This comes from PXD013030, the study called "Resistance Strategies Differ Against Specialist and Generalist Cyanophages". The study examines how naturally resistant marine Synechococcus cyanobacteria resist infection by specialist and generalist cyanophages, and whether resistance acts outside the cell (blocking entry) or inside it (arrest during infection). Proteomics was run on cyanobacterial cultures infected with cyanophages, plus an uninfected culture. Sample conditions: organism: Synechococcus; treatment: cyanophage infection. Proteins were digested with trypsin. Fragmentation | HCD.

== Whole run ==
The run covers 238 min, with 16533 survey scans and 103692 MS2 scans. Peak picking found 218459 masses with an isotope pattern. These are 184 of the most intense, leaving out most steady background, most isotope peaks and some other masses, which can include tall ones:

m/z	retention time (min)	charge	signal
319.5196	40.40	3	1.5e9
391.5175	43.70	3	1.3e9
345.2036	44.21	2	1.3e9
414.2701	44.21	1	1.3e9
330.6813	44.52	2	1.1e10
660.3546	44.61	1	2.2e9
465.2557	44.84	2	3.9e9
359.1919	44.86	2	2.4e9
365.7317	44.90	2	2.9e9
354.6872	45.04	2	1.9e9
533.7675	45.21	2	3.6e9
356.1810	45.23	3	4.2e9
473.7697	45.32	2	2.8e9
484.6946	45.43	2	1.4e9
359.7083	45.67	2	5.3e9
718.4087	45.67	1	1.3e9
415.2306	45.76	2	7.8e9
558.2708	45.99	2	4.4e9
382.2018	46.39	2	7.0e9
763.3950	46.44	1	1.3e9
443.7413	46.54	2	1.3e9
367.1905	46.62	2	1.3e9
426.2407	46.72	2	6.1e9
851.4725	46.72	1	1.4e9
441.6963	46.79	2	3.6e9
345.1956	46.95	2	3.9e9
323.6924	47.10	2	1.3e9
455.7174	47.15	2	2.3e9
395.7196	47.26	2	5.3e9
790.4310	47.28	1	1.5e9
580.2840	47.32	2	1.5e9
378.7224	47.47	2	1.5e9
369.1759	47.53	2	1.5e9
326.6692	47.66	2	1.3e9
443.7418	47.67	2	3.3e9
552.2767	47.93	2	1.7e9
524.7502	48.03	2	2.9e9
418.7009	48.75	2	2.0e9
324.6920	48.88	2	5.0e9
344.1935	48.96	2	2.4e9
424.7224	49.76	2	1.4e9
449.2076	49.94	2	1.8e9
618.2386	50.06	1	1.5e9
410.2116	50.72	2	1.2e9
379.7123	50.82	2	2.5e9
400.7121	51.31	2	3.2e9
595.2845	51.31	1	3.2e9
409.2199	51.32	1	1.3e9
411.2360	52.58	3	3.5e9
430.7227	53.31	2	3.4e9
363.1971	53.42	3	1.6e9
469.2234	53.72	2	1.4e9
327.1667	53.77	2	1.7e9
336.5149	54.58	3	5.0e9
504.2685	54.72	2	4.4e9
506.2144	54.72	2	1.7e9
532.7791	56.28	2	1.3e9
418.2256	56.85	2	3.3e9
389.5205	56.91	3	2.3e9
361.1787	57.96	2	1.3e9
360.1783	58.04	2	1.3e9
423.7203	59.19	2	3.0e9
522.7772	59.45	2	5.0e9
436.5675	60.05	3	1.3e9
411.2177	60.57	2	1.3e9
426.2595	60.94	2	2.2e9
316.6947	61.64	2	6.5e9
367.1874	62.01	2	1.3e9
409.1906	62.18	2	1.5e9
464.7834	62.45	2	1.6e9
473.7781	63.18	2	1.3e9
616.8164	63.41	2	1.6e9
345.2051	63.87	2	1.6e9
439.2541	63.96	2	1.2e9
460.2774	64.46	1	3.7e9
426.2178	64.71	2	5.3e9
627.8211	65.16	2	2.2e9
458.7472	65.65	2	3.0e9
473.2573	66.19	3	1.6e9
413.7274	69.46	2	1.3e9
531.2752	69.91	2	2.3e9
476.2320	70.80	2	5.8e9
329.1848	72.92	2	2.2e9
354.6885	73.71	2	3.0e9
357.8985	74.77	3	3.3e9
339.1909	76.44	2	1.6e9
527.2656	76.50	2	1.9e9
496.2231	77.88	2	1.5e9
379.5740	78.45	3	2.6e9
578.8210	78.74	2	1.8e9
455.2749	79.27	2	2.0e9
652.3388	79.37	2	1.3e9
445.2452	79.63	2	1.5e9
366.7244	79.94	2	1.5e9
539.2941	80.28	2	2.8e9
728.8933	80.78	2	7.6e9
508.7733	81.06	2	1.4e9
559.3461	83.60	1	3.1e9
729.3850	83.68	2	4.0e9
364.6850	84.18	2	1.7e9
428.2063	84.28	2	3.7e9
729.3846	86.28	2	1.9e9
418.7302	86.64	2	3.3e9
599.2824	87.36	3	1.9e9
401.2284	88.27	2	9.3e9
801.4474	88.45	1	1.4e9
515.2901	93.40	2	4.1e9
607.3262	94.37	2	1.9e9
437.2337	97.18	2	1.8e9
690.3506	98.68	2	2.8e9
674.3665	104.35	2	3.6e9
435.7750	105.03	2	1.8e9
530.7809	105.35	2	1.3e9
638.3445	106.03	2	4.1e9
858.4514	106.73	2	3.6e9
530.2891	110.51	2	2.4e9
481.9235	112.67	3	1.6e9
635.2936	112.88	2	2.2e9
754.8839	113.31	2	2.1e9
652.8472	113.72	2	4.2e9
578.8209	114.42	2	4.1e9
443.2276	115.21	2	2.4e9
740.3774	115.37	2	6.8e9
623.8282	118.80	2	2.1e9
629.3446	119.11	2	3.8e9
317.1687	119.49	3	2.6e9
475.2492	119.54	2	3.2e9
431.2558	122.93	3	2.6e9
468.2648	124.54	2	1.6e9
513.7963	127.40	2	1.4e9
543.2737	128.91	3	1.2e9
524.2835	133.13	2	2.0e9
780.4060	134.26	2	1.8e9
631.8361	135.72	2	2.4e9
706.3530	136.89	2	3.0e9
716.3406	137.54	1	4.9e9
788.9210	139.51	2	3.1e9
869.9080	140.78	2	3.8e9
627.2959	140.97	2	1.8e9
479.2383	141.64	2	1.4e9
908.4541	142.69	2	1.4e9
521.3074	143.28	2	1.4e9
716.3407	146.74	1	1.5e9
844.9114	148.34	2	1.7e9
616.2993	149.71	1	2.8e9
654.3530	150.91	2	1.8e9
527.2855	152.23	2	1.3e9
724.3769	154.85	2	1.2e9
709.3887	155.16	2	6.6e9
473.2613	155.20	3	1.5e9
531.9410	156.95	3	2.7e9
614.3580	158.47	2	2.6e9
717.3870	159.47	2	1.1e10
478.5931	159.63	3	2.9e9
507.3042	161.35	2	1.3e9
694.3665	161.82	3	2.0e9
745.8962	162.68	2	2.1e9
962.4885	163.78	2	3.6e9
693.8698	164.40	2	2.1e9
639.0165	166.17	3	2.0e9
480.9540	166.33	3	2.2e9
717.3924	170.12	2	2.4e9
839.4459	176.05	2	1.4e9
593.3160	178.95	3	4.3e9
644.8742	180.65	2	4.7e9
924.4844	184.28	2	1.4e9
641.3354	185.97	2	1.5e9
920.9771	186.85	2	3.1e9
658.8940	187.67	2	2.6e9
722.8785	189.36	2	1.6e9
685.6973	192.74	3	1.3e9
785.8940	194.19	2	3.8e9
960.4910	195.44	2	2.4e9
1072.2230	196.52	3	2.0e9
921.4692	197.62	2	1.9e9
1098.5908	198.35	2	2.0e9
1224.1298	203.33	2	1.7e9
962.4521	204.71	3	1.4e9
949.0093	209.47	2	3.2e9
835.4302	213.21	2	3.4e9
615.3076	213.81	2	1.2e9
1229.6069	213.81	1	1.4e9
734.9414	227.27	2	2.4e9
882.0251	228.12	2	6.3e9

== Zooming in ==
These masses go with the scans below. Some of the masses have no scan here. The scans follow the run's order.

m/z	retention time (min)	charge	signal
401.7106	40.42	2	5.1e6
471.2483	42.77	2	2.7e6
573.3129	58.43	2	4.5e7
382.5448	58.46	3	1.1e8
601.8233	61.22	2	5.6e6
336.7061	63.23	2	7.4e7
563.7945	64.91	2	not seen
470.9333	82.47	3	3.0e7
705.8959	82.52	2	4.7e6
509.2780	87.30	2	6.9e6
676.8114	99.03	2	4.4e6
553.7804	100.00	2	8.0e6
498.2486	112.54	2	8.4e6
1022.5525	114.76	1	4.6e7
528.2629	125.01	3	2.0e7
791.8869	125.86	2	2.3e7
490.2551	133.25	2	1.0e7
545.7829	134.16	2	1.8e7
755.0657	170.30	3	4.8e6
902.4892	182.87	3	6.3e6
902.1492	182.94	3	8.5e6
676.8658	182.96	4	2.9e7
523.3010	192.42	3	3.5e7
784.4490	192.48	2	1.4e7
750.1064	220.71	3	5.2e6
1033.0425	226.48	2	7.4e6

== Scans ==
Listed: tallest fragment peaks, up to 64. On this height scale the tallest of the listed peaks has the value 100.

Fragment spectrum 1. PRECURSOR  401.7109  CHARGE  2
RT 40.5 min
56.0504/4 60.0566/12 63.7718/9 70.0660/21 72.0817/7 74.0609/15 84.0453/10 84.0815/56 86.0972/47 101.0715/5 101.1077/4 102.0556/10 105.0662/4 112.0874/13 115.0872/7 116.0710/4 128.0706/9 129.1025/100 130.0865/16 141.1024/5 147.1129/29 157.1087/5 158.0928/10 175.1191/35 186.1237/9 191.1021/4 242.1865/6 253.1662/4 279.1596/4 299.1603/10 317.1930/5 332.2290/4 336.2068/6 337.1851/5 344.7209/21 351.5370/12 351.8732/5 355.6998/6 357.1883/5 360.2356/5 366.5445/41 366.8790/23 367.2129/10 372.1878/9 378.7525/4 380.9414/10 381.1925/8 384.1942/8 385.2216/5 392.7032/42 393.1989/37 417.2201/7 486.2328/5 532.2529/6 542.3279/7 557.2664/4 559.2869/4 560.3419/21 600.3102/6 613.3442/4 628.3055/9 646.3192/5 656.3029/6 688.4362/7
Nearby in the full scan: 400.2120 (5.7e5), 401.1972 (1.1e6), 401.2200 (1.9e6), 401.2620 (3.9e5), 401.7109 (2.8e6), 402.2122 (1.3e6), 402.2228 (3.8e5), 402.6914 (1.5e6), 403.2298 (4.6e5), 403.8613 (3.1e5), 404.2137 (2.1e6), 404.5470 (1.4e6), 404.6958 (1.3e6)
Possible peptides:
- RAEEAAR [high, 99%]
Interpreted peaks: 175.1191 y1, 317.1930 y3, 646.3192 y6, 357.1883 b3, 486.2328 b4, 557.2664 b5, 628.3055 b6, 157.1087 y1-H2O, 158.0928 y1-NH3, 600.3102 a6, 392.7032 precursor-H2O 2+, 393.1989 precursor-NH3 2+, 84.0453 imm E-H2O, 102.0556 imm E, 112.0874 imm R-NH3

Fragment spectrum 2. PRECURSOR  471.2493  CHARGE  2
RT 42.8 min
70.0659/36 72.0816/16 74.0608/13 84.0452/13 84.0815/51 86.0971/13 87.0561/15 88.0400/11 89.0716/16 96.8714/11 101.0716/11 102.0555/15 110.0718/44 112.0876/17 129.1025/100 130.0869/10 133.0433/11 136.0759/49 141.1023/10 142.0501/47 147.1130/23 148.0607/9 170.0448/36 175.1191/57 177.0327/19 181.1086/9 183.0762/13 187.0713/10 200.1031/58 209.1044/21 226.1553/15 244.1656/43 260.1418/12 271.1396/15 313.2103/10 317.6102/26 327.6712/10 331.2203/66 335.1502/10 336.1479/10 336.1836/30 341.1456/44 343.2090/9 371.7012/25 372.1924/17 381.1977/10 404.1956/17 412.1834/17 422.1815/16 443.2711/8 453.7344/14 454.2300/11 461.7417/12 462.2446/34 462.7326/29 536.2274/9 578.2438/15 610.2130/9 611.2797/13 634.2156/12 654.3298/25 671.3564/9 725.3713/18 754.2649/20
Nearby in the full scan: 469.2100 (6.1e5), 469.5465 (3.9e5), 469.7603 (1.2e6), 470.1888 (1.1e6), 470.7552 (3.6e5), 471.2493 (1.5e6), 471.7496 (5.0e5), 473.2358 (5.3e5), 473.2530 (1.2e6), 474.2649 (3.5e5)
Possible peptides:
- AQAPQDRR [low, 45%]
- none of these [low, 55%]
Interpreted peaks: 175.1191 y1, 331.2203 y2, 671.3564 y5, 336.1836 y5 2+, 371.7012 y6 2+, 200.1031 b2, 271.1396 b3, 611.2797 b6, 313.2103 y2-H2O, 654.3298 y5-NH3, 327.6712 y5-NH3 2+, 725.3713 y6-NH3, 183.0762 b2-NH3, 462.2446 precursor-H2O 2+, 462.7326 precursor-NH3 2+, 341.1456 int(PQD), 412.1834 int(APQD), 70.0659 imm P, 84.0452 imm Q-NH3, 88.0400 imm D, 101.0716 imm Q, 112.0876 imm R-NH3

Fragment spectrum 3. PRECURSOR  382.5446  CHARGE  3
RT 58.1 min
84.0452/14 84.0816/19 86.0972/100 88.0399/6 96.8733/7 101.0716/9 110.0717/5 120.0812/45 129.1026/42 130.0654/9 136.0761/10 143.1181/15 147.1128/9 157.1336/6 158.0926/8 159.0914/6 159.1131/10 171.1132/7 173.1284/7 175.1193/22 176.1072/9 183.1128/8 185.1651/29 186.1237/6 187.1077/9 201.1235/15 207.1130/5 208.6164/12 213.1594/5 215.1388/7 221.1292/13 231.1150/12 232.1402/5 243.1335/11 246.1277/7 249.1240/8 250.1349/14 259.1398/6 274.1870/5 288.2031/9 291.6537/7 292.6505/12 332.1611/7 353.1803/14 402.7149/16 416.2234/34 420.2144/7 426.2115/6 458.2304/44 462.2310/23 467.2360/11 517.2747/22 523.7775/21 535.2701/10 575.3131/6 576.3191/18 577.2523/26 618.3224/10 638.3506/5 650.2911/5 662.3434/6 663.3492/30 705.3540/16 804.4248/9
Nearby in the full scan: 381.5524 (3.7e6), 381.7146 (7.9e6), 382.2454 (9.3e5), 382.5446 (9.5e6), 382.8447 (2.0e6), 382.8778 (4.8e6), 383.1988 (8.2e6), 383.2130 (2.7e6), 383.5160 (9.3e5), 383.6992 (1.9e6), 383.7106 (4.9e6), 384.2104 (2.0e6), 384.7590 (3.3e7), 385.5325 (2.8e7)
Possible peptides:
- VLEVKDEASR [high, 99%]
Interpreted peaks: 175.1193 y1, 462.2310 y4, 577.2523 y5, 705.3540 y6, 353.1803 y6 2+, 804.4248 y7, 402.7149 y7 2+, 467.2360 y8 2+, 523.7775 y9 2+, 213.1594 b2, 158.0926 y1-NH3, 458.2304 y8-H2O 2+, 185.1651 a2, 84.0452 imm E-H2O, 84.0816 imm K-NH3, 86.0972 imm L/I, 88.0399 imm D

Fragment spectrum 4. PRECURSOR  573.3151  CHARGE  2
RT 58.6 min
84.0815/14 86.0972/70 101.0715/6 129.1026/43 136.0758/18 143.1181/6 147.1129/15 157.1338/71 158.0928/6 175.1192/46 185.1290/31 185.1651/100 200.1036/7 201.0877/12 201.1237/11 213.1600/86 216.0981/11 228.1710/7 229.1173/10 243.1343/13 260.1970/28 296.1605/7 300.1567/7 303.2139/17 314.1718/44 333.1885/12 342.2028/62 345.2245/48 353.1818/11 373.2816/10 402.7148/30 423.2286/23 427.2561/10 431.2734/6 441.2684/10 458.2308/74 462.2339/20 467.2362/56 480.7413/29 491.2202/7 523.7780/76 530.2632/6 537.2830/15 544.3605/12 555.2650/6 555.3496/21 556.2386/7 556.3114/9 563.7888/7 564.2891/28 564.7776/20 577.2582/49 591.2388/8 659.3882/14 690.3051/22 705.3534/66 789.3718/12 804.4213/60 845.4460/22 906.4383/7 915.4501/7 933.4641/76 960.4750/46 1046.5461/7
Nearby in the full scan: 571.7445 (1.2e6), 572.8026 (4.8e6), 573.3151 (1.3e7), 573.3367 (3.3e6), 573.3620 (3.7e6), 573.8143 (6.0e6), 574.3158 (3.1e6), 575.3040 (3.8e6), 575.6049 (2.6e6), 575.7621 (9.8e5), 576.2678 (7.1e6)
The same neutral mass as scan 3, at another charge. Recurring here: scan 3's y4, y5, y6, y6 2+, y7, y7 2+, y8 2+ and y9 2+.
Possible peptides:
- VLEVKDEASR [high, 99%]
Interpreted peaks: 175.1192 y1, 333.1885 y3, 462.2339 y4, 577.2582 y5, 705.3534 y6, 353.1818 y6 2+, 804.4213 y7, 402.7148 y7 2+, 933.4641 y8, 467.2362 y8 2+, 1046.5461 y9, 523.7780 y9 2+, 213.1600 b2, 342.2028 b3, 441.2684 b4, 158.0928 y1-NH3, 915.4501 y8-H2O, 458.2308 y8-H2O 2+, 185.1651 a2, 201.0877 int(EA), 201.1237 int(EV-CO), 228.1710 int(VK), 229.1173 int(EV), 243.1343 int(LE), 84.0815 imm K-NH3, 86.0972 imm L/I

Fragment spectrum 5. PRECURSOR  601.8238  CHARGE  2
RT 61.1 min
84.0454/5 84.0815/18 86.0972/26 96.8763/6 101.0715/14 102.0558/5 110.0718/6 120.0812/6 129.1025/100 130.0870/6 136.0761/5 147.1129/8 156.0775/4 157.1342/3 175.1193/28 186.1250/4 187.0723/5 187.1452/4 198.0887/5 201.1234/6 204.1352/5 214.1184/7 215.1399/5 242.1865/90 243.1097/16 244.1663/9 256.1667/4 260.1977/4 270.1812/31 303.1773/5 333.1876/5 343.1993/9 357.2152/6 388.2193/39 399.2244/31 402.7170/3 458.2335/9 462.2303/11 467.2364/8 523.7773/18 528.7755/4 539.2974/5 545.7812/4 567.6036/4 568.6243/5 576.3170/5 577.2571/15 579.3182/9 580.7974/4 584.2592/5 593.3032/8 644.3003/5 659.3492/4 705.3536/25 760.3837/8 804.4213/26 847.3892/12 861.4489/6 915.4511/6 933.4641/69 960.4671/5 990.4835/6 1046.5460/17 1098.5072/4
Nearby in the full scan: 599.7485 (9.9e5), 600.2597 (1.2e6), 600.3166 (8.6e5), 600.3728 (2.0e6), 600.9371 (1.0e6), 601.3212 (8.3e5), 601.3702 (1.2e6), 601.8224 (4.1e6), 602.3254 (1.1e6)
Against scan 4, this peptide measures about 57.02 Da heavier. Recurring here: scan 4's y5, y6, y7, y7 2+, y8, y8 2+, y9 and y9 2+. Shifted by that mass: scan 4's b2 to 270.1812, b3 to 399.2244.
Possible peptides:
- (cam)-VLEVKDEASR [medium, 70%]
- none of these [very low, 30%]
Interpreted peaks: 175.1193 y1, 333.1876 y3, 462.2303 y4, 577.2571 y5, 705.3536 y6, 804.4213 y7, 402.7170 y7 2+, 933.4641 y8, 467.2364 y8 2+, 1046.5460 y9, 523.7773 y9 2+, 270.1812 b2, 399.2244 b3, 915.4511 y8-H2O, 458.2335 y8-H2O 2+, 129.1025 a1, 242.1865 a2, 593.3032 precursor-NH3 2+, 343.1993 int(VKD), 357.2152 int(EVK), 84.0454 imm E-H2O, 84.0815 imm K-NH3, 86.0972 imm L/I, 102.0558 imm E

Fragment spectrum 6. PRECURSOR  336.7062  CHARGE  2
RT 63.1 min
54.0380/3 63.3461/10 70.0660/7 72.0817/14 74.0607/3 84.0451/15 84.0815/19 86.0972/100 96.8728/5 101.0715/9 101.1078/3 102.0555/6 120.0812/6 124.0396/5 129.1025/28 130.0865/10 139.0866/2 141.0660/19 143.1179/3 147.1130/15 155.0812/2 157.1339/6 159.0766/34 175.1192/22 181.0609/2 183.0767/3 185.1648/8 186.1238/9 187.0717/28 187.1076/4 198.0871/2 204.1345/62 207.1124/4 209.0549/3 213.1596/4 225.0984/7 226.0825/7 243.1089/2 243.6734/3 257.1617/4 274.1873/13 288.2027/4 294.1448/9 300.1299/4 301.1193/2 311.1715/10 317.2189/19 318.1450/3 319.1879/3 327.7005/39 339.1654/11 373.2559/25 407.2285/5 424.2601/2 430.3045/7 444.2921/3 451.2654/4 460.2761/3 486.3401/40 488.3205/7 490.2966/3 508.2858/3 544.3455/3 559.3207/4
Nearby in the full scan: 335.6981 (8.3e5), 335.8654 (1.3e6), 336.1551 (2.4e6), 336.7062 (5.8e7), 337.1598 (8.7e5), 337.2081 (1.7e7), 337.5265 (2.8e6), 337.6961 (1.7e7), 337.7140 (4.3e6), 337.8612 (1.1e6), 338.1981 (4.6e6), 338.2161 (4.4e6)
Possible peptides:
- QIGGLGK [low, 60%]
- none of these [low, 40%]
Interpreted peaks: 147.1130 y1, 204.1345 y2, 317.2189 y3, 544.3455 y6, 129.1025 y1-H2O, 130.0865 y1-NH3, 186.1238 y2-H2O, 187.1076 y2-NH3, 339.1654 b4-NH3, 451.2654 b5-H2O, 508.2858 b6-H2O, 101.0715 a1, 327.7005 precursor-H2O 2+, 84.0451 imm Q-NH3, 84.0815 imm K-NH3, 86.0972 imm L/I, 101.1078 imm K

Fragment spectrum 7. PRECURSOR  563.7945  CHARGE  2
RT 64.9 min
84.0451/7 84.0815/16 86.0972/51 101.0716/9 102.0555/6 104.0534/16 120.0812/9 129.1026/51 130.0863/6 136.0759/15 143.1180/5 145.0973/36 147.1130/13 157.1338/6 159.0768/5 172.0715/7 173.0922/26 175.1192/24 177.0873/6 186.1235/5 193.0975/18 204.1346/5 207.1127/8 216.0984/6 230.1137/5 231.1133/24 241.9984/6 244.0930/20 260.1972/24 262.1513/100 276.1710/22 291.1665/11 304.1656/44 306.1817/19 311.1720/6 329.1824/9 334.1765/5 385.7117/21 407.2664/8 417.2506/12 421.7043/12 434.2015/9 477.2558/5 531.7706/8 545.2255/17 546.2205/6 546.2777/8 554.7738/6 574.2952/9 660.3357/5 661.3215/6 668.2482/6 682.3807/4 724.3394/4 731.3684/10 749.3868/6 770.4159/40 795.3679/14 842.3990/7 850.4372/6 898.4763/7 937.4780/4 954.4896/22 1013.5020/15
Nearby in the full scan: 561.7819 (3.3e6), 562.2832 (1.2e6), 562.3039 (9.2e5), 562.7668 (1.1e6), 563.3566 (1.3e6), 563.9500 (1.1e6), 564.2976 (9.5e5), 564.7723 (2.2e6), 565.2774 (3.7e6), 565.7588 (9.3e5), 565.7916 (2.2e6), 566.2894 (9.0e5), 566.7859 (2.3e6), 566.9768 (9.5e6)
Possible peptides:
- IN(deam)GAPVAEAQR [high, 99%]
Interpreted peaks: 175.1192 y1, 574.2952 y5, 770.4159 y7, 385.7117 y7 2+, 898.4763 y9, 1013.5020 y10, 84.0451 imm E-H2O, 86.0972 imm L/I, 101.0716 imm Q, 102.0555 imm E

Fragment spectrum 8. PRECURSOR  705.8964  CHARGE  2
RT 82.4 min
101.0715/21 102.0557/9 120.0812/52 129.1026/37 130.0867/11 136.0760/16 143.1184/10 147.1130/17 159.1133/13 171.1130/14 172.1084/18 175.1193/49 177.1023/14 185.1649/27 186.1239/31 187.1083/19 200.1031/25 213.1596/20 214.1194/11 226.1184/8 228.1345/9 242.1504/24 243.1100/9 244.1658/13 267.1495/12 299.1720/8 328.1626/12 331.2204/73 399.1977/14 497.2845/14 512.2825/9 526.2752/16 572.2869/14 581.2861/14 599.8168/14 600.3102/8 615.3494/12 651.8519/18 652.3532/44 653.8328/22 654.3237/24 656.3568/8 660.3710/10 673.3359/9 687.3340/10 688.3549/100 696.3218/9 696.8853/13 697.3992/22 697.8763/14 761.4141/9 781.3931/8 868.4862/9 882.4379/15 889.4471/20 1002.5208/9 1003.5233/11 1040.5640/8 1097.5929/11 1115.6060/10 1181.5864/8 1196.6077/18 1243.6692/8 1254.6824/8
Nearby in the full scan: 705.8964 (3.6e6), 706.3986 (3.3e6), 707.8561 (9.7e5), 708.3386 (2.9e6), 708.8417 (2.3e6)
Possible peptides:
- VLASAANLQPDRR [high, 99%]
Interpreted peaks: 175.1193 y1, 331.2204 y2, 1040.5640 y9, 599.8168 y11 2+, 656.3568 y12 2+, 213.1596 b2, 868.4862 b9, 526.2752 y4-NH3, 654.3237 y5-NH3, 1181.5864 y11-NH3, 185.1649 a2, 696.8853 precursor-H2O 2+, 299.1720 int(ANL), 101.0715 imm Q

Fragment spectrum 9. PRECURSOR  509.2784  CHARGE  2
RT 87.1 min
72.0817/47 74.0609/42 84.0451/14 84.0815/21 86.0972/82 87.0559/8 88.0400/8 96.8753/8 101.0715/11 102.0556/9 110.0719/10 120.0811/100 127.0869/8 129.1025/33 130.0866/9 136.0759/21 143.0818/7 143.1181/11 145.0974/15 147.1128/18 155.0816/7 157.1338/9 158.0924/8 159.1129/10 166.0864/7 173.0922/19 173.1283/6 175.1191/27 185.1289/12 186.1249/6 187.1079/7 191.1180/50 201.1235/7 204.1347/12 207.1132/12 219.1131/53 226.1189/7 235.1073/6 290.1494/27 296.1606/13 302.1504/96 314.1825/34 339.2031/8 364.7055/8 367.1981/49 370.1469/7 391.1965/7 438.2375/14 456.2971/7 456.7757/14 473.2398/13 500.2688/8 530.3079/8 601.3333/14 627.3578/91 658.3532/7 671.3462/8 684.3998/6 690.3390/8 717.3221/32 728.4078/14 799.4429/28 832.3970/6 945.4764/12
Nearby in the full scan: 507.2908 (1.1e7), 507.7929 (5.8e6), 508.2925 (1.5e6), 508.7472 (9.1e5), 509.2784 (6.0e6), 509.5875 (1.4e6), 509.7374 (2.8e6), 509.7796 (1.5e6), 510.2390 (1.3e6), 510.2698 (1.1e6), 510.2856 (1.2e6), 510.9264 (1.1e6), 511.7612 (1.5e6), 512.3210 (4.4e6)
Possible peptides:
- SVM(ox)EVLAPR [low, 50%]
- ARLDTNAAGK selected as M+1 [very low, 10%]
- none of these [low, 40%]
Different peptides fit this precursor.
Interpreted peaks under the best match: 175.1191 y1, 456.2971 y4, 684.3998 y6, 187.1079 b2, 158.0924 y1-NH3, 159.1129 a2, 500.2688 precursor-H2O 2+, 72.0817 imm V, 84.0451 imm E-H2O, 86.0972 imm L/I, 102.0556 imm E

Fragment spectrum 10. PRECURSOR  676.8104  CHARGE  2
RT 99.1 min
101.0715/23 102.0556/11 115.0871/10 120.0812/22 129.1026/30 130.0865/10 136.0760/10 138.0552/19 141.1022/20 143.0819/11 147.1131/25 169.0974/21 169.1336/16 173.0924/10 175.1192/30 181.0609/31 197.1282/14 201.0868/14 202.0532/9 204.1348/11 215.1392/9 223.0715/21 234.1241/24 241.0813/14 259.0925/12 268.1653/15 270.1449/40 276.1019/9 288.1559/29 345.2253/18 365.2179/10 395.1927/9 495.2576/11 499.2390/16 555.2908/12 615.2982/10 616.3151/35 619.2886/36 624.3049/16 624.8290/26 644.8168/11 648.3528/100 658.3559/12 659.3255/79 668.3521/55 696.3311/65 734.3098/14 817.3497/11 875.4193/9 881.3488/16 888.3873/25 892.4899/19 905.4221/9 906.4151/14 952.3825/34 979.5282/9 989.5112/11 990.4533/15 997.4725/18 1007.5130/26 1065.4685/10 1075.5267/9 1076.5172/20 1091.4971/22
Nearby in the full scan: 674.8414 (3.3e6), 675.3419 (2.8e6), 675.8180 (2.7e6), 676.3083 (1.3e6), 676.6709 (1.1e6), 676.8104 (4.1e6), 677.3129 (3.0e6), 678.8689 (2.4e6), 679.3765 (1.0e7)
Possible peptides:
- SSLLAM(ox)DPEAM(ox)R [fairly high, 90%]
Interpreted peaks: 175.1192 y1, 619.2886 y5, 734.3098 y6, 881.3488 y7, 952.3825 y8, 1065.4685 y9, 288.1559 b3, 555.2908 y5-CH4SO, 817.3497 y7-CH4SO, 888.3873 y8-CH4SO, 270.1449 b3-H2O, 644.8168 precursor-CH4SO 2+, 102.0556 imm E

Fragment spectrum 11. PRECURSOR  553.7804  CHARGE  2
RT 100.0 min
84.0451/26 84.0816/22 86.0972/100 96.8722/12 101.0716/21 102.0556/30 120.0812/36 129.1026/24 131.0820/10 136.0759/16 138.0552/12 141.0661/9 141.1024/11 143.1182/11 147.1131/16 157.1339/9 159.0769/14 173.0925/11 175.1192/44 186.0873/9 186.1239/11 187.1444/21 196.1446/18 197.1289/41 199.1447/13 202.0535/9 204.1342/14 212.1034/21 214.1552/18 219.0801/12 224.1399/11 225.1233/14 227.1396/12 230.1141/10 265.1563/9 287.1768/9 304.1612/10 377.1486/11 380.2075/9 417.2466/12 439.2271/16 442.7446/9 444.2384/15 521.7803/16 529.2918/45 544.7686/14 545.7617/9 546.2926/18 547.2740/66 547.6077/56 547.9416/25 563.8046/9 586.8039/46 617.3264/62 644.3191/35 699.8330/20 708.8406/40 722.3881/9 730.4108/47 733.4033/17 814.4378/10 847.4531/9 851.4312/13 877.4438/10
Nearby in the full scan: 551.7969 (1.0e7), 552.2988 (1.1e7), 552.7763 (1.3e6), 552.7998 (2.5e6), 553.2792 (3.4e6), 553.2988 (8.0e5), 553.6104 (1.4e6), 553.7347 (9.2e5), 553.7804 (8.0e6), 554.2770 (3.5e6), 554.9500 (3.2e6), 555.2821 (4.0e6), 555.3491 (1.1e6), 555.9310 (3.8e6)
Possible peptides:
- ASAM(ox)LAELER [high, 99%]
Interpreted peaks: 175.1192 y1, 304.1612 y2, 417.2466 y3, 546.2926 y4, 617.3264 y5, 730.4108 y6, 877.4438 y7, 439.2271 y7 2+, 159.0769 b2, 230.1141 b3, 377.1486 b4, 141.0661 b2-H2O, 212.1034 b3-H2O, 131.0820 a2, 521.7803 precursor-CH4SO 2+, 84.0451 imm E-H2O, 86.0972 imm L/I, 102.0556 imm E

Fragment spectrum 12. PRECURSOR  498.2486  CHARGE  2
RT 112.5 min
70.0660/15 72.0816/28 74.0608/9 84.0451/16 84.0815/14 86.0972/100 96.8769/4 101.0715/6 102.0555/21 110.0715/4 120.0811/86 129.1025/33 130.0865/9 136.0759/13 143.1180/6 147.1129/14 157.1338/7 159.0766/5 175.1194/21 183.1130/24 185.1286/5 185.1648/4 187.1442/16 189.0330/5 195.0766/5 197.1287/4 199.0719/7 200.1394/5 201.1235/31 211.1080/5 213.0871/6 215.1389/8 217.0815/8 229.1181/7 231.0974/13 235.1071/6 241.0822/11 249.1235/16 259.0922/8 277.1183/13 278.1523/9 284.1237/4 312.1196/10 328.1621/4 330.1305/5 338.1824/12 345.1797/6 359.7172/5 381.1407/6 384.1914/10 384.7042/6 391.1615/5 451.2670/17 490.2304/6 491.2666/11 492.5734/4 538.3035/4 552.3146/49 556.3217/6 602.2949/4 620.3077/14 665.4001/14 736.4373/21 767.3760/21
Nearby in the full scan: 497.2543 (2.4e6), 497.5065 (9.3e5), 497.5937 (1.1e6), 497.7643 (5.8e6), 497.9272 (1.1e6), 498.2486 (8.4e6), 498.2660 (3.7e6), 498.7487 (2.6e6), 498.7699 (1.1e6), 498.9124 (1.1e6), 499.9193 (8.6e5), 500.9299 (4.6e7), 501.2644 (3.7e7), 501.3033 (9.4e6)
Possible peptides:
- EVFENVMK [high, 99%]
Interpreted peaks: 147.1129 y1, 278.1523 y2, 491.2666 y4, 620.3077 y5, 767.3760 y6, 384.1914 y6 2+, 229.1181 b2, 129.1025 y1-H2O, 130.0865 y1-NH3, 602.2949 y5-H2O, 211.1080 b2-H2O, 102.0555 a1, 201.1235 a2, 391.1615 int(FEN), 490.2304 int(VFEN), 72.0816 imm V, 84.0451 imm E-H2O, 84.0815 imm K-NH3, 120.0811 imm F

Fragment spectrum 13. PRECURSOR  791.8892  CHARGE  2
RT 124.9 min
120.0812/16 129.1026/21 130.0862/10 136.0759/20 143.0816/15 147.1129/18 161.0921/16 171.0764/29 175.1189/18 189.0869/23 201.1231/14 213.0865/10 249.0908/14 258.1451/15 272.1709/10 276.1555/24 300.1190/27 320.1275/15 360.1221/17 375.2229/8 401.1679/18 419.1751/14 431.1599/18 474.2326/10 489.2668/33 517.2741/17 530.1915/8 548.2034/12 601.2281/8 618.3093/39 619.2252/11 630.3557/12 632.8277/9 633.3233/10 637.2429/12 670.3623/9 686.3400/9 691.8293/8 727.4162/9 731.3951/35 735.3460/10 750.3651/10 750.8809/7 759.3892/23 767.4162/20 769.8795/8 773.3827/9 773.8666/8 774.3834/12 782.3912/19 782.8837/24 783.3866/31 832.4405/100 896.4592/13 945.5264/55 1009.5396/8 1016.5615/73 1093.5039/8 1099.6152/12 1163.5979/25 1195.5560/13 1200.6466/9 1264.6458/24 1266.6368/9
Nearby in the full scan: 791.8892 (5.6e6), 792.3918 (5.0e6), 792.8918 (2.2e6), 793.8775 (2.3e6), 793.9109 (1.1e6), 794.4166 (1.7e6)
Possible peptides:
- LSEDELEHLSGTPR [high, 99%]
Interpreted peaks: 175.1189 y1, 272.1709 y2, 517.2741 y5, 630.3557 y6, 767.4162 y7, 896.4592 y8, 1009.5396 y9, 691.8293 y12 2+, 735.3460 y13 2+, 201.1231 b2, 618.3093 y11-H2O 2+, 782.8837 precursor-H2O 2+, 783.3866 precursor-H2O 2+ isotope
Probably mixed in: STETM(ox)ALTLENVEK/2 at m/z 791.39, with 147.1129 y1, 189.0869 b2, 276.1555 y2, 375.2229 y3, 419.1751 b4, 489.2668 y4, 731.3951 y6, 832.4405 y7, 945.5264 y8, 1016.5615 y9, 1093.5039 b10, 1163.5979 y10, 1264.6458 y11

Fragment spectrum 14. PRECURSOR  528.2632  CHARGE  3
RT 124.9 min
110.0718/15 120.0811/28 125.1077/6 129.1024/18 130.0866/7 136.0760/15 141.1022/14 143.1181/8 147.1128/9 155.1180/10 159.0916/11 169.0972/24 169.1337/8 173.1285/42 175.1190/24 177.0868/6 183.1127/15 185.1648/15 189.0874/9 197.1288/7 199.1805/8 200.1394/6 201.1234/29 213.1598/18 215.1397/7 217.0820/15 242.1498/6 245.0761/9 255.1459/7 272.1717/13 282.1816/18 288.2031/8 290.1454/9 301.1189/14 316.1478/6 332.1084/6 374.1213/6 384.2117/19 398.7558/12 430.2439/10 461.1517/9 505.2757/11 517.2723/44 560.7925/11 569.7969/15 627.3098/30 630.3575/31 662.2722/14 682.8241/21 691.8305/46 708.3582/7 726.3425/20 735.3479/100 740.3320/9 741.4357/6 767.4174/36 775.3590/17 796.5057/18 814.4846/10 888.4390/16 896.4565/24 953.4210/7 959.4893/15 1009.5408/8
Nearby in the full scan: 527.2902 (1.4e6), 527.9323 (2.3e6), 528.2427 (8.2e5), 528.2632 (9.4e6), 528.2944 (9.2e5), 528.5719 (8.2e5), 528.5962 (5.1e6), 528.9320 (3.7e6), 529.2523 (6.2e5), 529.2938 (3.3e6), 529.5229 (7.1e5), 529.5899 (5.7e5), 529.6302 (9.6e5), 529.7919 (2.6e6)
Same neutral mass as scan 13, at another charge and at about the same time. The peaks in common include scan 13's y2, y5, y6, y7, y8, y9, y12 2+ and y13 2+.
Possible peptides:
- LSEDELEHLSGTPR [high, 99%]
Interpreted peaks: 175.1190 y1, 272.1717 y2, 430.2439 y4, 517.2723 y5, 630.3575 y6, 767.4174 y7, 384.2117 y7 2+, 896.4565 y8, 1009.5408 y9, 505.2757 y9 2+, 569.7969 y10 2+, 627.3098 y11 2+, 691.8305 y12 2+, 735.3479 y13 2+, 201.1234 b2, 953.4210 b8, 255.1459 y2-NH3, 560.7925 y10-H2O 2+, 682.8241 y12-H2O 2+, 726.3425 y13-H2O 2+, 183.1127 b2-H2O, 173.1285 a2, 189.0874 int(SE-CO), 217.0820 int(SE), 245.0761 int(ED), 332.1084 int(SED), 374.1213 int(EDE), 461.1517 int(SEDE), 110.0718 imm H

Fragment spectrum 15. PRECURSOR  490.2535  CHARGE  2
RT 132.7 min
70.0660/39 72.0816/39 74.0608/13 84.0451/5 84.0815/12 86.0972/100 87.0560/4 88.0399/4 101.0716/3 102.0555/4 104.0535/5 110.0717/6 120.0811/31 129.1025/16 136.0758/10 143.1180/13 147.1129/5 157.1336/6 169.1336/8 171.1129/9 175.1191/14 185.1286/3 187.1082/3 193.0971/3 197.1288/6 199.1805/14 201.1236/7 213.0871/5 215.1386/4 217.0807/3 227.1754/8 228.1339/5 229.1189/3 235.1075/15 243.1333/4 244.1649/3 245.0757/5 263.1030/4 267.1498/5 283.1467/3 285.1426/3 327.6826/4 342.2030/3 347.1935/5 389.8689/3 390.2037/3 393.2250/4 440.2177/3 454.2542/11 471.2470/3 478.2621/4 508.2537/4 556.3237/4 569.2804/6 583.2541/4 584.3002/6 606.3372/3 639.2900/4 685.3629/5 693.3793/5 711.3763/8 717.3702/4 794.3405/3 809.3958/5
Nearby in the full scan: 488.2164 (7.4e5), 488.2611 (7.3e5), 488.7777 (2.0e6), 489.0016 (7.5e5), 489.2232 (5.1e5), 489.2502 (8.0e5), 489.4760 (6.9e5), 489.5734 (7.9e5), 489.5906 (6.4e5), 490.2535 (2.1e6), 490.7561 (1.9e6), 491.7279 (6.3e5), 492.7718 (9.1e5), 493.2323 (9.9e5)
Possible peptides:
- VAGLMN(deam)AFR [low, 60%]
- none of these [low, 40%]
Interpreted peaks: 175.1191 y1, 393.2250 y3, 508.2537 y4, 639.2900 y5, 809.3958 y7, 171.1129 b2, 228.1339 b3, 454.2542 b5-H2O, 569.2804 b6-H2O, 143.1180 a2, 72.0816 imm V, 86.0972 imm L/I, 104.0535 imm M, 120.0811 imm F

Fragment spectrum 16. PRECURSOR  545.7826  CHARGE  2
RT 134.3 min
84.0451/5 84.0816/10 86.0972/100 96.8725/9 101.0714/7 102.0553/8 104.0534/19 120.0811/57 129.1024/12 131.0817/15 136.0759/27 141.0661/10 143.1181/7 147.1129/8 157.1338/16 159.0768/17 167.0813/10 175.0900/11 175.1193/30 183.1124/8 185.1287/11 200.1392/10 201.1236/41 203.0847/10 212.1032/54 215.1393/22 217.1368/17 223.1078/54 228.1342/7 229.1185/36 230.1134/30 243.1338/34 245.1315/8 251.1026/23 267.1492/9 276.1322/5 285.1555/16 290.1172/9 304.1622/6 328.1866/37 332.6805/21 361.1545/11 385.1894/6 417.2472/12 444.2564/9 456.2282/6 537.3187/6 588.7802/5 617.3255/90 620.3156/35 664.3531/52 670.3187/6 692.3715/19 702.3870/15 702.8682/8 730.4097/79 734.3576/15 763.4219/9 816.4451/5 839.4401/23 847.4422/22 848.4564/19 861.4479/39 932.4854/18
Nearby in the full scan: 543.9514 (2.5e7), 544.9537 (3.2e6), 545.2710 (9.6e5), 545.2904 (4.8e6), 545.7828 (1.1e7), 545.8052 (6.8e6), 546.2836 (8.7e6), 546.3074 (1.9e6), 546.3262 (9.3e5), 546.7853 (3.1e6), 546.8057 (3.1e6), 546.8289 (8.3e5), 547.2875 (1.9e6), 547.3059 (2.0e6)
Against scan 11, the neutral mass is about 16.00 Da lighter. Recurring here: that scan's b2, b3, y1, y2, y3, y5 and y6. Moved by the same mass: that scan's b4 to 361.1545, y7 to 861.4479.
Possible peptides:
- ASAMLAELER [high, 99%]
Interpreted peaks: 175.1193 y1, 304.1622 y2, 417.2472 y3, 617.3255 y5, 730.4097 y6, 861.4479 y7, 932.4854 y8, 159.0768 b2, 230.1134 b3, 361.1545 b4, 141.0661 b2-H2O, 212.1032 b3-H2O, 456.2282 b5-H2O, 131.0817 a2, 290.1172 int(SAM), 84.0451 imm E-H2O, 86.0972 imm L/I, 102.0553 imm E, 104.0534 imm M

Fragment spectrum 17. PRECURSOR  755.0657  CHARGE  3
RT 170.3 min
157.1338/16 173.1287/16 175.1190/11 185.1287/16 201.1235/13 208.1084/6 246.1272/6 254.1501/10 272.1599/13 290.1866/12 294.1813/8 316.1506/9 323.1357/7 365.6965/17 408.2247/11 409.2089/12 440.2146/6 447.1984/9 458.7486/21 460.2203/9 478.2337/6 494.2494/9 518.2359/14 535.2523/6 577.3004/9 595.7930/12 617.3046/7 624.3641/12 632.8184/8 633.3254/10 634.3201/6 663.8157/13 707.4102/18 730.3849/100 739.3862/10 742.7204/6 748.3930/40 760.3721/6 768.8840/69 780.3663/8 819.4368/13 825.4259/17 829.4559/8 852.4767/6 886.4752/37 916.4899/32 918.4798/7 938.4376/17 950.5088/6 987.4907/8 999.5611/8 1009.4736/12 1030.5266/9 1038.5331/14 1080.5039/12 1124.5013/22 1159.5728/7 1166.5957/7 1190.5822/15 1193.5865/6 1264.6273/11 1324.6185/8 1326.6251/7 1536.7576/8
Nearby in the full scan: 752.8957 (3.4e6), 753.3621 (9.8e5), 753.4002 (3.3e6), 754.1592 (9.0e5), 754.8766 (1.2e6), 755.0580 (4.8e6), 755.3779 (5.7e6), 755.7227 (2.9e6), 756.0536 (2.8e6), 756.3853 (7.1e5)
Possible peptides:
- QPLSSVIPLC(cam)QGEIDHAIQR selected as M+2 [high, 99%]
Interpreted peaks: 175.1190 y1, 624.3641 y5, 739.3862 y6, 852.4767 y7, 1038.5331 y9, 1166.5957 y10, 1326.6251 y11, 663.8157 y11 2+, 1536.7576 y13, 768.8840 y13 2+, 825.4259 y14 2+, 918.4798 y16 2+, 760.3721 y13-NH3 2+, 208.1084 b2-H2O, 408.2247 b4-H2O, 409.2089 b4-NH3, 707.4102 b7-H2O, 748.3930 precursor-H2O 3+

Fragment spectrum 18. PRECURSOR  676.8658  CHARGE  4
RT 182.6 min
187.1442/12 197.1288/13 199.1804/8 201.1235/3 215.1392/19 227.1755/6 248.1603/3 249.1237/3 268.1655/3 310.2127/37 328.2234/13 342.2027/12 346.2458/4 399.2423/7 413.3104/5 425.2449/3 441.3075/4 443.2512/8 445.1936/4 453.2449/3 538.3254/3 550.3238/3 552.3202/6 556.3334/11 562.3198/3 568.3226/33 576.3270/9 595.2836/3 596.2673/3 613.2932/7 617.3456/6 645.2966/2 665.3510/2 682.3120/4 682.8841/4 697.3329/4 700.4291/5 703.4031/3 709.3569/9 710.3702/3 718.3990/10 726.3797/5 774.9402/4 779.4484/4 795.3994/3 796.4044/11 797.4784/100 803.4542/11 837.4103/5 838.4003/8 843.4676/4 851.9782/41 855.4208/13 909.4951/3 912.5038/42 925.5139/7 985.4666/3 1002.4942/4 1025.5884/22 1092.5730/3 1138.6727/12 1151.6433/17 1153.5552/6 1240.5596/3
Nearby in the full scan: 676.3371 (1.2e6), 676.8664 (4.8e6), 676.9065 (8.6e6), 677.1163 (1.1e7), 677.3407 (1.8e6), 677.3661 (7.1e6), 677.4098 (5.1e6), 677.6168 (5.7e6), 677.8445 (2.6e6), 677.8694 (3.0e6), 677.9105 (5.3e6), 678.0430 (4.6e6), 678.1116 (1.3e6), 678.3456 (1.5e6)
Possible peptides:
- QLAEGNLEFPGLANVPTHLELDKAK [fairly high, 90%]
Interpreted peaks: 346.2458 y3, 703.4031 y6, 1151.6433 y10, 576.3270 y10 2+, 682.8841 y12 2+, 718.3990 y13 2+, 774.9402 y14 2+, 803.4542 y15 2+, 851.9782 y16 2+, 568.3226 y16 3+, 925.5139 y17 2+, 617.3456 y17 3+, 613.2932 b6, 726.3797 b7, 855.4208 b8, 1002.4942 b9, 201.1235 y2-NH3, 843.4676 y16-NH3 2+, 595.2836 b6-H2O, 596.2673 b6-NH3, 709.3569 b7-NH3, 837.4103 b8-H2O, 838.4003 b8-NH3, 985.4666 b9-NH3, 268.1655 int(PGL), 453.2449 int(PGLAN)
Probably mixed in: ITLLDPPELITK/2 at m/z 676.91, with 215.1392 b2, 248.1603 y2, 328.2234 b3, 441.3075 b4, 556.3334 b5, 700.4291 y6, 797.4784 y7, 912.5038 y8, 1025.5884 y9, 1138.6727 y10

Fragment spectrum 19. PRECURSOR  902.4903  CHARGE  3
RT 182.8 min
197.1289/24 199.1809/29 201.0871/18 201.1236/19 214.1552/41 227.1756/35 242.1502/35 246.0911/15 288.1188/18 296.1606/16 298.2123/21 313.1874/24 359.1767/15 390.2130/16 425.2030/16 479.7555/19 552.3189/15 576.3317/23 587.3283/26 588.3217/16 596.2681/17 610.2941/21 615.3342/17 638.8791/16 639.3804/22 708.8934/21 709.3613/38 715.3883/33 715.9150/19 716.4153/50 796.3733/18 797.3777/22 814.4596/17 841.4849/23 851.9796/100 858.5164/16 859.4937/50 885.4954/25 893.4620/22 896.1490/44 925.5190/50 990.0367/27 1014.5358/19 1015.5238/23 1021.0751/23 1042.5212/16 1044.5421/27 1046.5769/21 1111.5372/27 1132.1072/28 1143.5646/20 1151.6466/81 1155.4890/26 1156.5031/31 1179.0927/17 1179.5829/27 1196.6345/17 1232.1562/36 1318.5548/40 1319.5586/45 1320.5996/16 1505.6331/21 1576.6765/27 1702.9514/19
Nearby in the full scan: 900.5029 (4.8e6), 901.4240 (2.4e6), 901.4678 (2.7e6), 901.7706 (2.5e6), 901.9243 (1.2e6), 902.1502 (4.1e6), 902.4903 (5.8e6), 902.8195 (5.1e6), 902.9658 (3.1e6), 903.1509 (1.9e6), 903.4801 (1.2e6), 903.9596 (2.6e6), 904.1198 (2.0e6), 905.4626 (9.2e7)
Possible peptides:
- QLAEGNLEFPGLANVPTHLELDKAK selected as M+1 [fairly high, 90%]
Interpreted peaks: 1151.6466 y10, 576.3317 y10 2+, 1702.9514 y16, 851.9796 y16 2+, 925.5190 y17 2+, 990.0367 y18 2+, 1046.5769 y19 2+, 1132.1072 y21 2+, 1196.6345 y22 2+, 1232.1562 y23 2+, 242.1502 b2, 313.1874 b3, 201.1236 y2-NH3, 296.1606 b3-NH3, 425.2030 b4-NH3, 596.2681 b6-NH3, 214.1552 a2, 896.1490 precursor-H2O 3+, 552.3189 int(PGLANV)

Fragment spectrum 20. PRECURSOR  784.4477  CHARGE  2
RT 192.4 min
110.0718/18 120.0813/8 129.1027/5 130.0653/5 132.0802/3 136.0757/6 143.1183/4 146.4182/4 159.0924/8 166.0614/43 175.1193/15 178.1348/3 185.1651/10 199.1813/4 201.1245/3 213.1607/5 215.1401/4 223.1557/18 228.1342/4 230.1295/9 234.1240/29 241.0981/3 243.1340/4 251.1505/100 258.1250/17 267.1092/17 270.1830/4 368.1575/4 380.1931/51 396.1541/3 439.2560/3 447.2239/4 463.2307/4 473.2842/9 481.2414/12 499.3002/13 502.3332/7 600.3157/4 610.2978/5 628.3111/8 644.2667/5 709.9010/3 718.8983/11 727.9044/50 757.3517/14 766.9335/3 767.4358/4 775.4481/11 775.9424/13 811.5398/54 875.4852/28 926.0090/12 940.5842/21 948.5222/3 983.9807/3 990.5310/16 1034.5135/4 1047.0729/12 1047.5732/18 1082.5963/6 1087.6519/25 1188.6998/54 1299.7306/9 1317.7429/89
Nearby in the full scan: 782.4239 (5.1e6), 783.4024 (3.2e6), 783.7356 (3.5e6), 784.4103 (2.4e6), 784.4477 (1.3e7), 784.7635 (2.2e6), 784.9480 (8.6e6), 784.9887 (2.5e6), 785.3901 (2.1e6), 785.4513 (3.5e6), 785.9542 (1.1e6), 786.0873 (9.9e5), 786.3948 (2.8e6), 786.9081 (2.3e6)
Possible peptides:
- IHETFEPLVTLLR [high, 99%]
Interpreted peaks: 175.1193 y1, 502.3332 y4, 811.5398 y7, 940.5842 y8, 1087.6519 y9, 1188.6998 y10, 1317.7429 y11, 727.9044 y12 2+, 251.1505 b2, 380.1931 b3, 481.2414 b4, 628.3111 b5, 757.3517 b6, 1299.7306 y11-H2O, 718.8983 y12-H2O 2+, 463.2307 b4-H2O, 610.2978 b5-H2O, 223.1557 a2, 600.3157 a5, 775.4481 precursor-H2O 2+, 185.1651 int(LV-CO), 201.1245 int(VT), 213.1607 int(LV), 215.1401 int(TL), 267.1092 int(HE), 368.1575 int(HET), 439.2560 int(EPLV), 110.0718 imm H, 120.0813 imm F

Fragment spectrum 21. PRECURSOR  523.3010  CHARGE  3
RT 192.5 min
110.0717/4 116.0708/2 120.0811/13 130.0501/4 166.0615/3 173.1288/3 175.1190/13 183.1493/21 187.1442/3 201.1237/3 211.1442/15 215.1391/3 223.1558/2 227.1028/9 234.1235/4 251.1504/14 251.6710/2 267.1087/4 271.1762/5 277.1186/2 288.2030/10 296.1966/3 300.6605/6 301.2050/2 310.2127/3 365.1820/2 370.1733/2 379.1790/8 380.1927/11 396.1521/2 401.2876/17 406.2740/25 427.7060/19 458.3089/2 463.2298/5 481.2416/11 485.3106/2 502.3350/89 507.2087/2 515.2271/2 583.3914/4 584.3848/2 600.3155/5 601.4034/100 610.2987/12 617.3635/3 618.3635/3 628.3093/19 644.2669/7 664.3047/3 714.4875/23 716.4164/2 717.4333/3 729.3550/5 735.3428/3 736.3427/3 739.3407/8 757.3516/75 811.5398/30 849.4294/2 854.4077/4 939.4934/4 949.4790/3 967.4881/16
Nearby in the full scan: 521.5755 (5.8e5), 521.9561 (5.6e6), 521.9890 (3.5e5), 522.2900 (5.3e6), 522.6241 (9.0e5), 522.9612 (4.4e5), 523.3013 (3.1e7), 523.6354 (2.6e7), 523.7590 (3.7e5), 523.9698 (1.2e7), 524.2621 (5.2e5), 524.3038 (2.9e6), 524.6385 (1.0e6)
The same neutral mass as scan 20, in a different charge state and at about the same time. Recurring here: that scan's b2, b3, b4, b5, b6, y1, y4 and y7.
Possible peptides:
- IHETFEPLVTLLR [high, 99%]
Interpreted peaks: 175.1190 y1, 288.2030 y2, 401.2876 y3, 502.3350 y4, 251.6710 y4 2+, 601.4034 y5, 301.2050 y5 2+, 714.4875 y6, 811.5398 y7, 406.2740 y7 2+, 251.1504 b2, 380.1927 b3, 481.2416 b4, 628.3093 b5, 757.3516 b6, 379.1790 b6 2+, 854.4077 b7, 427.7060 b7 2+, 967.4881 b8, 271.1762 y2-NH3, 485.3106 y4-NH3, 583.3914 y5-H2O, 463.2298 b4-H2O, 610.2987 b5-H2O, 739.3407 b6-H2O, 370.1733 b6-H2O 2+, 949.4790 b8-H2O, 223.1558 a2, 600.3155 a5, 729.3550 a6, 939.4934 a8, 173.1288 int(VT-CO), 183.1493 int(PL-CO), 187.1442 int(TL-CO), 201.1237 int(VT), 211.1442 int(PL), 215.1391 int(TL), 227.1028 int(EP), 267.1087 int(HE), 277.1186 int(FE), 310.2127 int(PLV), 507.2087 int(ETFE), 515.2271 int(HETF), 110.0717 imm H, 120.0811 imm F

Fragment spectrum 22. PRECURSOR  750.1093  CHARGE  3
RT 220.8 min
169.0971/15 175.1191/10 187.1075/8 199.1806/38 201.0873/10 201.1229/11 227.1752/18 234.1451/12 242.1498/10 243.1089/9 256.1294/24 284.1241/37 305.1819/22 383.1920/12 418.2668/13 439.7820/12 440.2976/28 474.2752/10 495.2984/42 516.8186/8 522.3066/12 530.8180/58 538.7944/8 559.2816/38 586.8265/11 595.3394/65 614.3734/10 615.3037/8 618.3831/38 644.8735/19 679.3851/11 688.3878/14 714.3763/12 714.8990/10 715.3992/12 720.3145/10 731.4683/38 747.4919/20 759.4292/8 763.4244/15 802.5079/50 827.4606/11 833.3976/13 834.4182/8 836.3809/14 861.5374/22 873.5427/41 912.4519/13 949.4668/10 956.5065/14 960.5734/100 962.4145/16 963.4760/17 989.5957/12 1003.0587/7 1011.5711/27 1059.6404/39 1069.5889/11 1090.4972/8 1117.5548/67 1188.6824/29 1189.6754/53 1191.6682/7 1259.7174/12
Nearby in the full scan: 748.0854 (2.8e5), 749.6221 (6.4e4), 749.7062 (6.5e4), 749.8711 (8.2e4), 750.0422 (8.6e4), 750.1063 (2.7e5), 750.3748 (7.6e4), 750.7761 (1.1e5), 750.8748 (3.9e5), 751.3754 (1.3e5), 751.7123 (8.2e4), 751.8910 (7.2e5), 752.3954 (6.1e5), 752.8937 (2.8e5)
Possible peptides:
- LLGRPPINQAEVSAAISLIASK [high, 99%]
Interpreted peaks: 234.1451 y2, 305.1819 y3, 418.2668 y4, 618.3831 y6, 731.4683 y7, 802.5079 y8, 873.5427 y9, 960.5734 y10, 1059.6404 y11, 1188.6824 y12, 1259.7174 y13, 1011.5711 y20 2+, 227.1752 b2, 440.2976 b4, 747.4919 b7, 861.5374 b8, 989.5957 b9, 495.2984 b9 2+, 530.8180 b10 2+, 1189.6754 b11, 595.3394 b11 2+, 644.8735 b12 2+, 688.3878 b13 2+, 759.4292 b15 2+, 201.1229 y4-NH3 2+, 1003.0587 y20-NH3 2+, 522.3066 b10-NH3 2+, 586.8265 b11-NH3 2+, 679.3851 b13-H2O 2+, 714.8990 b14-H2O 2+, 715.3992 b14-NH3 2+, 199.1806 a2, 169.0971 int(VS-H2O), 187.1075 int(VS), 201.0873 int(AE), 243.1089 int(NQ)

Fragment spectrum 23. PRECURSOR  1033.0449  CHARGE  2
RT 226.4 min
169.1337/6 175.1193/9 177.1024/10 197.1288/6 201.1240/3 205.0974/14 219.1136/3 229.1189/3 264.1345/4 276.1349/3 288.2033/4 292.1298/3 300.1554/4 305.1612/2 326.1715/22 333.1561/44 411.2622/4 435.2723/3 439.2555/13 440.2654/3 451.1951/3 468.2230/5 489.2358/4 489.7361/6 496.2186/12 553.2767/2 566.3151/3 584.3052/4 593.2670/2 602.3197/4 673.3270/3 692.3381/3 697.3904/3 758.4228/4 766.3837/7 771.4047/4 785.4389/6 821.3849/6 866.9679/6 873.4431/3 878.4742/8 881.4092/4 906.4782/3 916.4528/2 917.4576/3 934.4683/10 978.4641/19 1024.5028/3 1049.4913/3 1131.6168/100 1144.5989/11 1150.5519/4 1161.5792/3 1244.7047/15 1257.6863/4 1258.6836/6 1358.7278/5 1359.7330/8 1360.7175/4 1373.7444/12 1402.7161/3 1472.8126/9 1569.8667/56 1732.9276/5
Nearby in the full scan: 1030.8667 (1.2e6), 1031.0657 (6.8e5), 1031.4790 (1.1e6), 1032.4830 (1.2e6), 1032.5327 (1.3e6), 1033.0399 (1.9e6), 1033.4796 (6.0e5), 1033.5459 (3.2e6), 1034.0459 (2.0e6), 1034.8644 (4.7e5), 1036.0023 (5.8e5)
Possible peptides:
- GFQYPVEIPGVSNLEFLR [high, 99%]
Interpreted peaks: 175.1193 y1, 288.2033 y2, 435.2723 y3, 878.4742 y7, 1131.6168 y10, 566.3151 y10 2+, 1244.7047 y11, 1373.7444 y12, 1472.8126 y13, 1569.8667 y14, 785.4389 y14 2+, 1732.9276 y15, 866.9679 y15 2+, 205.0974 b2, 333.1561 b3, 496.2186 b4, 593.2670 b5, 692.3381 b6, 821.3849 b7, 934.4683 b8, 916.4528 b8-H2O, 177.1024 a2, 305.1612 a3, 468.2230 a4, 906.4782 a8, 169.1337 int(PV-CO), 197.1288 int(PV), 201.1240 int(VE-CO), 229.1189 int(VE), 264.1345 int(QY-CO), 276.1349 int(FQ), 292.1298 int(QY), 326.1715 int(PVE), 439.2555 int(PVEI), 489.2358 int(YPVE)

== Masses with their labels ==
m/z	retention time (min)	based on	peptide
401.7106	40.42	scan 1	RAEEAAR
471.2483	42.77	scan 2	AQAPQDRR (only a guess)
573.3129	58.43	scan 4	VLEVKDEASR
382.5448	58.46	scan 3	VLEVKDEASR
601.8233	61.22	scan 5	(cam)-VLEVKDEASR (uncertain)
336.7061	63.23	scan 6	QIGGLGK (uncertain)
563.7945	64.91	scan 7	IN(deam)GAPVAEAQR
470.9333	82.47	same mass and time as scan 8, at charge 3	VLASAANLQPDRR
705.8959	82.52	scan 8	VLASAANLQPDRR
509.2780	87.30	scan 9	SVM(ox)EVLAPR (uncertain)
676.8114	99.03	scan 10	SSLLAM(ox)DPEAM(ox)R
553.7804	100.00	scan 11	ASAM(ox)LAELER
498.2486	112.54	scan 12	EVFENVMK
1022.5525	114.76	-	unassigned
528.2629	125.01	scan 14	LSEDELEHLSGTPR
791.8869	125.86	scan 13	LSEDELEHLSGTPR
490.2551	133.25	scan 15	VAGLMN(deam)AFR (uncertain)
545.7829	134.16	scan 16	ASAMLAELER
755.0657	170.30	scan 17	QPLSSVIPLC(cam)QGEIDHAIQR selected as M+2
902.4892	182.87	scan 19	QLAEGNLEFPGLANVPTHLELDKAK selected as M+1
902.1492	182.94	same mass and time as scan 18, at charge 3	QLAEGNLEFPGLANVPTHLELDKAK
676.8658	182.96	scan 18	QLAEGNLEFPGLANVPTHLELDKAK
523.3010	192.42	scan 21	IHETFEPLVTLLR
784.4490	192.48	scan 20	IHETFEPLVTLLR
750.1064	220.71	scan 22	LLGRPPINQAEVSAAISLIASK
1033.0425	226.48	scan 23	GFQYPVEIPGVSNLEFLR